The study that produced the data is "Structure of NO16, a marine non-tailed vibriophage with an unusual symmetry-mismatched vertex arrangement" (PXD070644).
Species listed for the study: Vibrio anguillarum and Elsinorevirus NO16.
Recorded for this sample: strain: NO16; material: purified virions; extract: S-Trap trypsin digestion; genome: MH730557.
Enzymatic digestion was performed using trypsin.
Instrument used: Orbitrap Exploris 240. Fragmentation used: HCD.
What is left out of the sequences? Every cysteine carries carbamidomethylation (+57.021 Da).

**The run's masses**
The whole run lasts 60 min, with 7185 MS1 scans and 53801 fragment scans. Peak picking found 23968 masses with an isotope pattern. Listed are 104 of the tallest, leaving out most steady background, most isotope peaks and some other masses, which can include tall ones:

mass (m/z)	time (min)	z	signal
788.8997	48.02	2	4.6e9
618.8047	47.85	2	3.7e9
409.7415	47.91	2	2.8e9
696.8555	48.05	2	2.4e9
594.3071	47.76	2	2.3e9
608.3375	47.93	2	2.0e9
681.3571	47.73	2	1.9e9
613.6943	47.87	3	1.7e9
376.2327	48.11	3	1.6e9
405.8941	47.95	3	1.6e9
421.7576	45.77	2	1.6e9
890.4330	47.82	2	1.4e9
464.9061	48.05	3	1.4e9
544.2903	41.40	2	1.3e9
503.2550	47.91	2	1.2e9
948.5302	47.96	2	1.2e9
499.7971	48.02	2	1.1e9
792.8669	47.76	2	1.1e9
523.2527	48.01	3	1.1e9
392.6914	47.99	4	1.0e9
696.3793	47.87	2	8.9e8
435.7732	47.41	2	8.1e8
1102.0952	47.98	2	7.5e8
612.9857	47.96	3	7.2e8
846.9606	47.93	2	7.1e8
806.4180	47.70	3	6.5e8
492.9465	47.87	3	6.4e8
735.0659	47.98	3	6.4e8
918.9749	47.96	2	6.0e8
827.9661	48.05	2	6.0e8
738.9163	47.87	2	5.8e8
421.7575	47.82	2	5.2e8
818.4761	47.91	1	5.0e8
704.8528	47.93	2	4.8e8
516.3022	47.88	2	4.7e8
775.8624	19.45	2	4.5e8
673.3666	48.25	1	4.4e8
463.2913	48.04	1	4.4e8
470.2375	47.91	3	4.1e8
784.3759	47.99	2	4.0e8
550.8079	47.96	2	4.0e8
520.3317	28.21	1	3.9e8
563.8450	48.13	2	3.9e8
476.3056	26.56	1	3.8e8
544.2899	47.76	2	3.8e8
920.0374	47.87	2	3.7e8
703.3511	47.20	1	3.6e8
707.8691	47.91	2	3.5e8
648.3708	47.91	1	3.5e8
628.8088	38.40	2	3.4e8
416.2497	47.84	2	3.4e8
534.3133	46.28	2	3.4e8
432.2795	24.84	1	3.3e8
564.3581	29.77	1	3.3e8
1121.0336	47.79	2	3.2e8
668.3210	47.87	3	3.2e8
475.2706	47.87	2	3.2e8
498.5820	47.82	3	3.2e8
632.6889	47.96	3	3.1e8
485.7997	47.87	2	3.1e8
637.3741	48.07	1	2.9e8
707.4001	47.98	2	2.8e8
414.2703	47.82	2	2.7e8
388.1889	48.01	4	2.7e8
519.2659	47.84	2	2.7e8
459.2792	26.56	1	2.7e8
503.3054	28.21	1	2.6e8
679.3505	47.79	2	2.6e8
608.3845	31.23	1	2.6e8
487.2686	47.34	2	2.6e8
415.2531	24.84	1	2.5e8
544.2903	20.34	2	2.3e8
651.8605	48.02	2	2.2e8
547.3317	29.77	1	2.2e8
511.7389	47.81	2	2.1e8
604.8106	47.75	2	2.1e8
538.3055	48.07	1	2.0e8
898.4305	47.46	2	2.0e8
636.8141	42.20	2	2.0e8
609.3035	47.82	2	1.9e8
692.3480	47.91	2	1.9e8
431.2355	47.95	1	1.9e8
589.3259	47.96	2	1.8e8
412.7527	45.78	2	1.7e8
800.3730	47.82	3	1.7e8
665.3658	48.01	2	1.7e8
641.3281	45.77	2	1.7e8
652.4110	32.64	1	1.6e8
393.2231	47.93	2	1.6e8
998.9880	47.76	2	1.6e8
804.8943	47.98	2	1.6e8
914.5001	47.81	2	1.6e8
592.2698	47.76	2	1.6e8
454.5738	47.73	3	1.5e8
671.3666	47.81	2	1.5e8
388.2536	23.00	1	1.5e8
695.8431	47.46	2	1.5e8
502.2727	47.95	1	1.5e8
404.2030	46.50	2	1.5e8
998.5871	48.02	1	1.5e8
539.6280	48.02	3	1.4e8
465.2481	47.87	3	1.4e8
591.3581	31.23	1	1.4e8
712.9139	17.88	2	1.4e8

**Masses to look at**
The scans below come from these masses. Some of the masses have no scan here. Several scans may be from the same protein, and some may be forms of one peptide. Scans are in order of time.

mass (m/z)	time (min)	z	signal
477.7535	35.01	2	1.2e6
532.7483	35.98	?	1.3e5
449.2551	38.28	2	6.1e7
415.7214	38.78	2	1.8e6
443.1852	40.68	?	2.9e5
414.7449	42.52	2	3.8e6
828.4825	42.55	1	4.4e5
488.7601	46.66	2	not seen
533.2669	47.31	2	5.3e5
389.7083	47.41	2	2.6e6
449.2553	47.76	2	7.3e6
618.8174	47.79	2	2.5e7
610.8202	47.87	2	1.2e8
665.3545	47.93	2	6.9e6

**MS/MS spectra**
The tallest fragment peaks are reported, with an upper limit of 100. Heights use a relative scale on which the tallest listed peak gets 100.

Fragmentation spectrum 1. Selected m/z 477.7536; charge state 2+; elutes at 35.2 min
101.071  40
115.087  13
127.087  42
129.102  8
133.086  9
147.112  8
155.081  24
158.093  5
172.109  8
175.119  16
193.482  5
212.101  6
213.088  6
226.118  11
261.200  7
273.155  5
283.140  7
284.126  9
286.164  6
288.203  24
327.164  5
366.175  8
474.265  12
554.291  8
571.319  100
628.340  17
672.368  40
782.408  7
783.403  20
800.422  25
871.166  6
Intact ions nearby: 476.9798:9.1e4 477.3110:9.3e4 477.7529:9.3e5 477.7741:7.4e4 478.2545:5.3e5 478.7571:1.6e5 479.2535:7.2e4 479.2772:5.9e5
Fragment ions: y1 +R (175.119), y2 +L (288.203), y4 +GE (474.265), y5 +P (571.319), y5^2 (286.164), y6 +T (672.368), y7 +Q (800.422), b2 +GP (155.081), b3 +Q (283.140), y1-17 (158.093), y5-17 (554.291), y7-18 (782.408), y7-17 (783.403), b4-18 (366.175), a2 (127.087), internal-PQ (226.118), internal-PGE (284.126), internal-PQT (327.164), imm(Q) (101.071)
ID: GPQTPGELR
Est. probability: 99%

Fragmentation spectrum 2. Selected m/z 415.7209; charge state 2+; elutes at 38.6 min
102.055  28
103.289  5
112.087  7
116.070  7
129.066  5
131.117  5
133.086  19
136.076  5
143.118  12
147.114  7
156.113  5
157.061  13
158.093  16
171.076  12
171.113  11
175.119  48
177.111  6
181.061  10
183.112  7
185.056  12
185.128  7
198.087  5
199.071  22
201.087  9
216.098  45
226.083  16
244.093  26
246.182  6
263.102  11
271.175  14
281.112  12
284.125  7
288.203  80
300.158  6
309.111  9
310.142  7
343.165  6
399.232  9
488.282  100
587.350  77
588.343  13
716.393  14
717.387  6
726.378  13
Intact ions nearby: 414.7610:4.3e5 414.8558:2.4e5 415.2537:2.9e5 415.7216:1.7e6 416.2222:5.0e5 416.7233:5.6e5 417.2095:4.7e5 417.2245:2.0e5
Fragment ions: y1 +R (175.119), y2 +L (288.203), y4 +EA (488.282), y5 +V (587.350), y6 +E (716.393), b2 +NE (244.093), b3 +V (343.165), y1-17 (158.093), y2-17 (271.175), b2-18 (226.083), a2 (216.098), internal-AL (185.128), internal-EA (201.087), imm(E) (102.055), imm(R-17) (112.087)
ID: NEVEALR
Est. probability: 50%
Next best: NEVAELR, 30%; none of these, 20%

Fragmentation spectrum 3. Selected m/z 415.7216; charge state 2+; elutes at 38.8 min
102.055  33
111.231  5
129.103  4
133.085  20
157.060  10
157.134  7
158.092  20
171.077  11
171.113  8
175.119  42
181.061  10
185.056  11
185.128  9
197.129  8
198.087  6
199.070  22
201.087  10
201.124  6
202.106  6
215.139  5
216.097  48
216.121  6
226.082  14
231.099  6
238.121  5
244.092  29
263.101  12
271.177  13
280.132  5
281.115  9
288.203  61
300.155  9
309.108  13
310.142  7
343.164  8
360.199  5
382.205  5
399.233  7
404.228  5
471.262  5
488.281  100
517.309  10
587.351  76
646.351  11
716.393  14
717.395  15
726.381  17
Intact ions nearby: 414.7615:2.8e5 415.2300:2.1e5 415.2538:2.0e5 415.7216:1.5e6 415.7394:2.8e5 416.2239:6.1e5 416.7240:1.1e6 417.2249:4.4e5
Fragment ions: y1 +R (175.119), y2 +L (288.203), y4 +EA (488.281), y5 +V (587.351), y6 +E (716.393), b2 +NE (244.092), b3 +V (343.164), y1-17 (158.092), y2-17 (271.177), b2-18 (226.082), a2 (216.097), internal-AL-28 (157.134), internal-AL (185.128), internal-EA (201.087), internal-VEA (300.155), imm(E) (102.055)
ID: NEVEALR
Est. probability: 35%
Next best: NEVAELR, 35%; none of these, 30%

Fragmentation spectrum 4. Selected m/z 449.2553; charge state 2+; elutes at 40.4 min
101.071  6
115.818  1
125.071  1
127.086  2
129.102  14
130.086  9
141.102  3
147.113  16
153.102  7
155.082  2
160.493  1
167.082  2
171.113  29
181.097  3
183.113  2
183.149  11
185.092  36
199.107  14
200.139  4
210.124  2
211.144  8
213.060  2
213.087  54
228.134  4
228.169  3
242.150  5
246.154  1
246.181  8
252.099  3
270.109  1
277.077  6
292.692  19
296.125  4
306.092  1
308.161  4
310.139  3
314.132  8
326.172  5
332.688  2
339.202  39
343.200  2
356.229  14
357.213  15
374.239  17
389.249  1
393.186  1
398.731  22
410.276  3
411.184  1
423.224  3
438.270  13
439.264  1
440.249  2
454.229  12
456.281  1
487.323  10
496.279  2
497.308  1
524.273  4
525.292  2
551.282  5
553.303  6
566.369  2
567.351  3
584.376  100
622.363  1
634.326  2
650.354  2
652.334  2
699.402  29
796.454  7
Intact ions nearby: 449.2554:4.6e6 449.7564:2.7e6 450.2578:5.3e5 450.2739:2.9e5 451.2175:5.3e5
Fragment ions: y1 +K (147.113), y2 +V (246.181), y3 +Q (374.239), y4 +I (487.323), y5 +P (584.376), y5^2 (292.692), y6 +D (699.402), y7 +P (796.454), y7^2 (398.731), b2 +TP (199.107), b3 +D (314.132), b4 +P (411.184), b5 +I (524.273), b6 +Q (652.334), y1-18 (129.102), y1-17 (130.086), y2-18 (228.169), y3-18 (356.229), y3-17 (357.213), y5-17 (567.351), b2-18 (181.097), b3-18 (296.125), a2 (171.113), a5 (496.279), p-18^2 (440.249), internal-PI-28 (183.149), internal-PD-28 (185.092), internal-QV-28 (200.139), internal-PI (211.144), internal-PD (213.087), internal-QV (228.134), internal-IQ (242.150), internal-PDP (310.139), internal-DPI (326.172), internal-PIQ (339.202), internal-PDPI (423.224), internal-PIQV (438.270), internal-DPIQ (454.229), internal-PDPIQ (551.282), internal-PDPIQV (650.354), imm(Q) (101.071)
ID: TPDPIQVK
Est. probability: 99%

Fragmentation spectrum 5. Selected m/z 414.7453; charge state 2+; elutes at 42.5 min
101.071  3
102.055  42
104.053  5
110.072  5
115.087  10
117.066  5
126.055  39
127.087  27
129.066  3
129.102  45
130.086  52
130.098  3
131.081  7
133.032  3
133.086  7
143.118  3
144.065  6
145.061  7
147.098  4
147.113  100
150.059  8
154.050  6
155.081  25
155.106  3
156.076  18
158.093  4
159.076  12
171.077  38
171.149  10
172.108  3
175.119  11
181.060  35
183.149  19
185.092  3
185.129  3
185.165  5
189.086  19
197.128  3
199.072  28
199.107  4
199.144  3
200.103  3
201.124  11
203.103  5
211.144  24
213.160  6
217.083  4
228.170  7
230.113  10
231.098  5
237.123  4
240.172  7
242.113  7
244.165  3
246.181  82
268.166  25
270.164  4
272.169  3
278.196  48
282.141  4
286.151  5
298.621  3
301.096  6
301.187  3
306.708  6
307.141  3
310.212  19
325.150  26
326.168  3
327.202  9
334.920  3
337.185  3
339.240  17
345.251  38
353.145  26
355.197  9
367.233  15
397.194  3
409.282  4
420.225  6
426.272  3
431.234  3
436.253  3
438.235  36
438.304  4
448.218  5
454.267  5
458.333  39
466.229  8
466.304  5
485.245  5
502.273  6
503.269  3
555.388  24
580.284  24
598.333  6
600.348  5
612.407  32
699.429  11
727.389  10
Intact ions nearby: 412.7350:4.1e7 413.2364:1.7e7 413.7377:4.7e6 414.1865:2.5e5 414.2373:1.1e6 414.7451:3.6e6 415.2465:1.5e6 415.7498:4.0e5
Fragment ions: y1 +K (147.113), y2 +V (246.181), y3 +V (345.251), y4 +L (458.333), y5 +P (555.388), y5^2 (278.196), y6 +G (612.407), y6^2 (306.708), b2 +ES (217.083), y1-18 (129.102), y1-17 (130.086), y2-18 (228.170), b2-18 (199.072), b4-18 (353.145), b5-18 (466.229), a1 (102.055), a2 (189.086), internal-SG-28 (117.066), internal-GP-28 (127.087), internal-SG (145.061), internal-GP (155.081), internal-VV-28 (171.149), internal-PL-28 (183.149), internal-LV-28 (185.165), internal-VV (199.144), internal-PL (211.144), internal-LV (213.160), internal-SGP (242.113), internal-GPL (268.166), internal-PLV (310.212), internal-SGPL (355.197), internal-GPLV (367.233), internal-PLVV (409.282)
ID: ESGPLVVK
Est. probability: 99%

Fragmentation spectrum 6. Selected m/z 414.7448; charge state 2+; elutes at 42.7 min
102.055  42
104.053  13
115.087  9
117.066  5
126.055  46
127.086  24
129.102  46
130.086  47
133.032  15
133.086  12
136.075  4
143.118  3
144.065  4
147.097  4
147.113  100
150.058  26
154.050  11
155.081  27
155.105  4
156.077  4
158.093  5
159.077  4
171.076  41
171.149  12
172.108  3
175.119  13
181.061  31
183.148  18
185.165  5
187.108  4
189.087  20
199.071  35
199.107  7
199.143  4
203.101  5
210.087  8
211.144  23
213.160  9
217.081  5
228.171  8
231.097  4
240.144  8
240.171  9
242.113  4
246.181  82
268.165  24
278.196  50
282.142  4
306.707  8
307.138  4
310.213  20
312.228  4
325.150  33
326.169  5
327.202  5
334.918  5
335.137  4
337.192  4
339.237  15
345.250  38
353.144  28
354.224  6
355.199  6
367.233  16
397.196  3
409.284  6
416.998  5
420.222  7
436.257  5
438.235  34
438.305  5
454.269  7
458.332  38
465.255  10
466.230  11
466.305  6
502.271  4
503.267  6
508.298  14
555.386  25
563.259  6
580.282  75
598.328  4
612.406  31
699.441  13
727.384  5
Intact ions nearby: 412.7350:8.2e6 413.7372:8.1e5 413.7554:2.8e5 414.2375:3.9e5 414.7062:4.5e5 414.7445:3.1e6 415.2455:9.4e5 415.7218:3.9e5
Same precursor as scan 5 and at about the same time. The peaks in common include scan 5's y1, y2, y3, y4, y5, y5^2, y6 and y6^2.
Fragment ions: y1 +K (147.113), y2 +V (246.181), y3 +V (345.250), y4 +L (458.332), y5 +P (555.386), y5^2 (278.196), y6 +G (612.406), y6^2 (306.707), y7 +S (699.441), b2 +ES (217.081), y1-18 (129.102), y1-17 (130.086), y2-18 (228.171), b2-18 (199.071), b4-18 (353.144), b5-18 (466.230), a1 (102.055), a2 (189.087), internal-GP-28 (127.086), internal-GP (155.081), internal-VV-28 (171.149), internal-PL-28 (183.148), internal-LV-28 (185.165), internal-VV (199.143), internal-PL (211.144), internal-LV (213.160), internal-SGP (242.113), internal-GPL (268.165), internal-PLV (310.213), internal-LVV (312.228), internal-SGPL (355.199), internal-GPLV (367.233)
ID: ESGPLVVK
Est. probability: 99%

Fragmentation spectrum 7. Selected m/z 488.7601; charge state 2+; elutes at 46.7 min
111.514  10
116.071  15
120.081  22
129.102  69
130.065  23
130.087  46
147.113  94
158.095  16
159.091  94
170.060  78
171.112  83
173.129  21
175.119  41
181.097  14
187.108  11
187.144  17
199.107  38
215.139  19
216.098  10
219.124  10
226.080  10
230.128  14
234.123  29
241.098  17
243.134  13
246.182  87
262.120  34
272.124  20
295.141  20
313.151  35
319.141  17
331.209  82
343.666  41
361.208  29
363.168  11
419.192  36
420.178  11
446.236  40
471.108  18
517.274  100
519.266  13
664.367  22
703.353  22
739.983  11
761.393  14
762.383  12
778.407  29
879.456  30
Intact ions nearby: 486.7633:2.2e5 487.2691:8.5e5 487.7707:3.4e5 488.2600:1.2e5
Fragment ions: y1 +K (147.113), y2 +V (246.182), y3 +D (361.208), y6 +FGV (664.367), y7 +N (778.407), y8 +T (879.456), b2 +PT (199.107), b3 +N (313.151), y1-18 (129.102), y1-17 (130.087), b2-18 (181.097), b3-18 (295.141), a2 (171.112), internal-GVD (272.124), internal-NFG (319.141), internal-TNF (363.168), internal-FGVD (419.192), imm(F) (120.081)
ID: PTNFGVDVK
Est. probability: 99%

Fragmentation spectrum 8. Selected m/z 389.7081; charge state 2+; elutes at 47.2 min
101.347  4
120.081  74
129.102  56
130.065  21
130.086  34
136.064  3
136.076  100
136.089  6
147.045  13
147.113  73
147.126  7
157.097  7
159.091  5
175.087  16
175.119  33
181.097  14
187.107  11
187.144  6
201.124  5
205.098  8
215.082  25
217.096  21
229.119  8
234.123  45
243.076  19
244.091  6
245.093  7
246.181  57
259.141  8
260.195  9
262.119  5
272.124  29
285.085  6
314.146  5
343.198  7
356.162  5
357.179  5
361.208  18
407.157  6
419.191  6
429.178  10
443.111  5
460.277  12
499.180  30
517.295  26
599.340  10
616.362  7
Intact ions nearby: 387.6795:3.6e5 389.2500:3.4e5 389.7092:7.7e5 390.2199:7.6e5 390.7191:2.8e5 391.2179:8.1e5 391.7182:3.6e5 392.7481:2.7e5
Relative to scan 7, the neutral mass is about 198.10 Da lighter. The peaks in common include that scan's y1, y2 and y3.
Fragment ions: y1 +K (147.113), y2 +V (246.181), y3 +D (361.208), y4 +V (460.277), y5 +G (517.295), b2 +NF (262.119), y1-18 (129.102), y1-17 (130.086), y3-18 (343.198), b2-17 (245.093), a2 (234.123), internal-GV (157.097), internal-FG (205.098), internal-GVD (272.124), internal-FGVD (419.191), imm(F) (120.081)
ID: NFGVDVK
Est. probability: 99%

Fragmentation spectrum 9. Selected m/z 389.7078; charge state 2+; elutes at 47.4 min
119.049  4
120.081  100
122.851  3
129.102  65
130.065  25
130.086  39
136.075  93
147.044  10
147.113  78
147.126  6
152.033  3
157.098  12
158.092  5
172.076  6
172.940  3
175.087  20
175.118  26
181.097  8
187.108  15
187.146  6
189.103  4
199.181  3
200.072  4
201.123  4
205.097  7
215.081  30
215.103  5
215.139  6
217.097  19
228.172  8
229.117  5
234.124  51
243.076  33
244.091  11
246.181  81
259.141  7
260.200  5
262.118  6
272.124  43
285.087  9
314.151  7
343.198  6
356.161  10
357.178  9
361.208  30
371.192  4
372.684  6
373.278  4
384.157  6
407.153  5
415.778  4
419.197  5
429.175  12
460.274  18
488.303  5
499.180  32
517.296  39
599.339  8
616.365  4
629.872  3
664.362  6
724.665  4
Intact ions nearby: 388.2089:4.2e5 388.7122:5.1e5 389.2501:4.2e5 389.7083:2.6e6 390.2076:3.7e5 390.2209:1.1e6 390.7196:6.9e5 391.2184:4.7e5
The same precursor as scan 8 and at about the same time. Shared peaks include scan 8's b2, y1, y2, y3, y4 and y5.
Fragment ions: y1 +K (147.113), y2 +V (246.181), y3 +D (361.208), y4 +V (460.274), y5 +G (517.296), y6 +F (664.362), b2 +NF (262.118), y1-18 (129.102), y1-17 (130.086), y2-18 (228.172), y3-18 (343.198), a2 (234.124), internal-GV (157.098), internal-VD-28 (187.108), internal-FG (205.097), internal-VD (215.103), internal-GVD (272.124), internal-GVDV (371.192), imm(F) (120.081)
ID: NFGVDVK
Est. probability: 99%

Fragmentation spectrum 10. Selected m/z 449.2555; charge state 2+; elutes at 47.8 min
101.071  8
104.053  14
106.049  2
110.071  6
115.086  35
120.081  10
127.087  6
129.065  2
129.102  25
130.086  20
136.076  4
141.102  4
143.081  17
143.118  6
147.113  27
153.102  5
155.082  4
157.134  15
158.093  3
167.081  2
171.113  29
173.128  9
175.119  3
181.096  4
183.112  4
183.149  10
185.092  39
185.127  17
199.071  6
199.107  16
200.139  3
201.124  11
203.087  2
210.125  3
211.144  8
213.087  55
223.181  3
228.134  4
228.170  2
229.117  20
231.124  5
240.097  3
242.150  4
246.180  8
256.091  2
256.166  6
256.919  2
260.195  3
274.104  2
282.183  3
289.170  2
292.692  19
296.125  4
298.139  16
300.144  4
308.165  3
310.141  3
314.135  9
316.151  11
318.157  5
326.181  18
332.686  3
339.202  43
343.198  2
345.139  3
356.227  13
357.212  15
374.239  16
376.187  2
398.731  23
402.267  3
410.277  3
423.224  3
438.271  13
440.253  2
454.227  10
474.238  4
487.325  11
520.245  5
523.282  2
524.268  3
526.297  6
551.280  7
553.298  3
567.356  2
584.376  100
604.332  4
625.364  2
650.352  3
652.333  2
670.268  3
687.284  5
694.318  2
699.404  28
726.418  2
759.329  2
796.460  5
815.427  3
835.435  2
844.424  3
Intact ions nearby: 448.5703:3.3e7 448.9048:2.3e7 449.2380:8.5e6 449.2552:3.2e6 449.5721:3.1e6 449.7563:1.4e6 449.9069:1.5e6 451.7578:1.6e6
The same precursor as scan 4, but 7 min later. Shared peaks include scan 4's y2, y3, y4, y5, y5^2, y6, y7 and y7^2.
Fragment ions: y1 +K (147.113), y2 +V (246.180), y3 +Q (374.239), y4 +I (487.325), y5 +P (584.376), y5^2 (292.692), y6 +D (699.404), y7 +P (796.460), y7^2 (398.731), b2 +TP (199.107), b3 +D (314.135), b5 +PI (524.268), b6 +Q (652.333), y1-18 (129.102), y1-17 (130.086), y2-18 (228.170), y3-18 (356.227), y3-17 (357.212), y5-17 (567.356), b2-18 (181.096), b3-18 (296.125), a2 (171.113), p-18^2 (440.253), internal-PDP (310.141), internal-PIQ (339.202), internal-PDPI (423.224), internal-PIQV (438.271), internal-DPIQ (454.227), internal-PDPIQ (551.280), internal-PDPIQV (650.352), imm(Q) (101.071)
ID: TPDPIQVK
Est. probability: 99%

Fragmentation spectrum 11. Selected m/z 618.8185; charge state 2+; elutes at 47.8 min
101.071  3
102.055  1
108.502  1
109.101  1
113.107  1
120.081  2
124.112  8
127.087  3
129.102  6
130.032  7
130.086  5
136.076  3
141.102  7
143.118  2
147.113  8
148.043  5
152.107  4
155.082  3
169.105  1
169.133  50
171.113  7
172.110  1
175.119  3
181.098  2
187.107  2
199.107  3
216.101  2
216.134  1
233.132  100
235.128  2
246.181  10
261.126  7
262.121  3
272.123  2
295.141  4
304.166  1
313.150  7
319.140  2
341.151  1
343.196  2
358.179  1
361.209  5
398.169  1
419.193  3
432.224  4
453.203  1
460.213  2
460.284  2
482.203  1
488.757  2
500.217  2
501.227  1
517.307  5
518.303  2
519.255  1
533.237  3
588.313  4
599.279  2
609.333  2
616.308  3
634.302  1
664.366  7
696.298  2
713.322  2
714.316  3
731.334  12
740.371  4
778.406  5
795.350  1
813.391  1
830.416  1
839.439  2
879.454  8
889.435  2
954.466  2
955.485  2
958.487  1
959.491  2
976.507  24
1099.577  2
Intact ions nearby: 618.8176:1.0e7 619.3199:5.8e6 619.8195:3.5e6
Compared with scan 7, this peptide measures about 260.12 Da heavier. Recurring here: that scan's y1, y2, y3, y6, y7 and y8.
Fragment ions: y1 +K (147.113), y2 +V (246.181), y3 +D (361.209), y6 +FGV (664.366), y7 +N (778.406), y8 +T (879.454), y9 +P (976.507), y9^2 (488.757), b2 +M(+15.99)I (261.126), b3 +P (358.179), y1-18 (129.102), y1-17 (130.086), y3-18 (343.196), y9-18 (958.487), y9-17 (959.491), a2 (233.132), internal-PT-28 (171.113), internal-PT-18 (181.098), internal-PT (199.107), internal-NF (262.121), internal-GVD (272.123), internal-PTN-18 (295.141), internal-FGV (304.166), internal-PTN (313.150), internal-NFG (319.140), internal-FGVD (419.193), internal-PTNFGV (616.308), imm(F) (120.081)
ID: M(+15.99)IPTNFGVDVK
Est. probability: 99%
Probably co-isolated: GPQDVMGYITR (2+, m/z 618.80): b2 (155.082), y1 (175.119), b4 (398.169), y5 (609.333), y6 (740.371), y7 (839.439), y8 (954.466)

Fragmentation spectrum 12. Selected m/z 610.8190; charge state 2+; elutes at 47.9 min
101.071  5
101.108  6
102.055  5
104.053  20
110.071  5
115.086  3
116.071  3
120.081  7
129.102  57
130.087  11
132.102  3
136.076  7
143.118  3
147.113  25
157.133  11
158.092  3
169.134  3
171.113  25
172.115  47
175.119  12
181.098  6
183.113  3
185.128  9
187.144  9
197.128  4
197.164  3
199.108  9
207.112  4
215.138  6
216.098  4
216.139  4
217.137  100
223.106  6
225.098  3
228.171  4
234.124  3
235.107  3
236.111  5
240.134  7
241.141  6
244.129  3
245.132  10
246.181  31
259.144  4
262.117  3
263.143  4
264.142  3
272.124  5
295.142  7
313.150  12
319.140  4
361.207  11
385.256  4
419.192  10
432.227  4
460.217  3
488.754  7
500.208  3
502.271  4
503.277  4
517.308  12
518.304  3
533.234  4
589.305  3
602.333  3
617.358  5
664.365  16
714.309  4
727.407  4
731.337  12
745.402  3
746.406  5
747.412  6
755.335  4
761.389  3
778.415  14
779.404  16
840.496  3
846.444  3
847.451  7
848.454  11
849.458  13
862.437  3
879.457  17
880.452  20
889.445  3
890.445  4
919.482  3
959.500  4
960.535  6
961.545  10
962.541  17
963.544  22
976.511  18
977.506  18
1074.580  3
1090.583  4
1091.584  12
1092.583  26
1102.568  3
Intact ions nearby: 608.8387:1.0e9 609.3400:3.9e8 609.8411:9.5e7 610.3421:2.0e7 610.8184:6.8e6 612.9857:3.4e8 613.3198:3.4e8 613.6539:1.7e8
Against scan 11, the neutral mass is about 16.00 Da lighter. Shared peaks include scan 11's y1, y2, y3, y6, y7, y8, y9 and y9^2. Shifted by that mass: scan 11's b2 to 245.132.
Fragment ions: y1 +K (147.113), y2 +V (246.181), y3 +D (361.207), y6 +FGV (664.365), y7 +N (778.415), y8 +T (879.457), y9 +P (976.511), y9^2 (488.754), b2 +MI (245.132), y1-18 (129.102), y1-17 (130.087), y2-18 (228.171), y7-17 (761.389), y8-17 (862.437), a2 (217.137), internal-GVD (272.124), internal-PTN-18 (295.142), internal-PTN (313.150), internal-NFG (319.140), internal-FGVD (419.192), internal-PTNF (460.217), imm(K) (101.108), imm(M) (104.053), imm(F) (120.081), y9+i (977.506)
ID: MIPTNFGVDVK
Est. probability: 99%

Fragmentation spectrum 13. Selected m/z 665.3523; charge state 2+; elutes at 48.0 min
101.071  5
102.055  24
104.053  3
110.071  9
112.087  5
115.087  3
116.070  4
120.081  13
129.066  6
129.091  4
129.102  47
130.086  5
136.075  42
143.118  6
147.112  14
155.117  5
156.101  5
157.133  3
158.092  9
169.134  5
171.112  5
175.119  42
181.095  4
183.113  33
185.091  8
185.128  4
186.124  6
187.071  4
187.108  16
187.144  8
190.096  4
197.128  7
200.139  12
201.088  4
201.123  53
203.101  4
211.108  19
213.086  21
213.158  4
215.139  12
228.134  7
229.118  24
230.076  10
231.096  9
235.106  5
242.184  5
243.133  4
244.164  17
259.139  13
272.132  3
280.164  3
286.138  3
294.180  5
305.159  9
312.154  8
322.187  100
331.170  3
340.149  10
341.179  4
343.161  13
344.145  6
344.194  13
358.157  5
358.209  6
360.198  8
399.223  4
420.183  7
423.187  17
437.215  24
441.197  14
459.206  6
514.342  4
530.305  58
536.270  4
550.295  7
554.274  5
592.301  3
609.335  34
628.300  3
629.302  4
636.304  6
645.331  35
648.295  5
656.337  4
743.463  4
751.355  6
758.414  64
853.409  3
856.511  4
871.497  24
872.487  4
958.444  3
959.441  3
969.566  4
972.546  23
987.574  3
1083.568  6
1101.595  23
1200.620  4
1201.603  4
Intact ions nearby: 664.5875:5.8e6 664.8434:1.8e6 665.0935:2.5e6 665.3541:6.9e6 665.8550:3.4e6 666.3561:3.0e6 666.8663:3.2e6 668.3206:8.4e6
Fragment ions: y1 +R (175.119), y3 +AN (360.198), y5 +GL (530.305), y6 +D (645.331), y7 +L (758.414), y8 +I (871.497), y9 +T (972.546), y10 +E (1101.595), b2 +EV (229.118), b3 +E (358.157), b4 +T (459.206), y1-17 (158.092), y2-17 (272.132), y6-17 (628.300), y10-18 (1083.568), b2-18 (211.108), b3-18 (340.149), b4-18 (441.197), a1 (102.055), a2 (201.123), internal-LDG (286.138), internal-ILDG (399.223), imm(R-17) (112.087)
ID: EVETILDGLANR
Est. probability: 99%

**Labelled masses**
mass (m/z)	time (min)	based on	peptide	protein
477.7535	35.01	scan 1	GPQTPGELR	DUF480 domain-containing protein (A0AAW4AYC8)
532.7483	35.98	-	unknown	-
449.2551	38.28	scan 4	TPDPIQVK	Uncharacterized protein (A0A3G1SVQ1)
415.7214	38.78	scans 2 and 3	NEVEALR (only a guess)	-
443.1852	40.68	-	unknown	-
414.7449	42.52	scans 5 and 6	ESGPLVVK	DUF480 domain-containing protein (A0AAW4AYC8)
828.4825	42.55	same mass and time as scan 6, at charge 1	ESGPLVVK	DUF480 domain-containing protein (A0AAW4AYC8)
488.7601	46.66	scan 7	PTNFGVDVK	Uncharacterized protein (A0A3G1SVQ1)
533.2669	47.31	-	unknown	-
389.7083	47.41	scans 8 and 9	NFGVDVK	Uncharacterized protein (A0A3G1SVQ1)
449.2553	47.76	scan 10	TPDPIQVK	Uncharacterized protein (A0A3G1SVQ1)
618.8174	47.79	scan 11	M(+15.99)IPTNFGVDVK	Uncharacterized protein (A0A3G1SVQ1)
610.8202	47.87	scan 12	MIPTNFGVDVK	Uncharacterized protein (A0A3G1SVQ1)
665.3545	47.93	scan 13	EVETILDGLANR	DUF480 domain-containing protein (A0AAW4AYC8)

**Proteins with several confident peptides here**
- Scans 1, 5, 6 and 13: 3 peptides of DUF480 domain-containing protein (EAY07_09820, A0AAW4AYC8). These scans cover residues 110-118 and 132-151 of its 217 residues.
- Scans 4, 7, 8, 9, 10, 11 and 12: 4 peptides of Uncharacterized protein (fNo16_0008, A0A3G1SVQ1). These scans cover residues 1-19 of its 46 residues.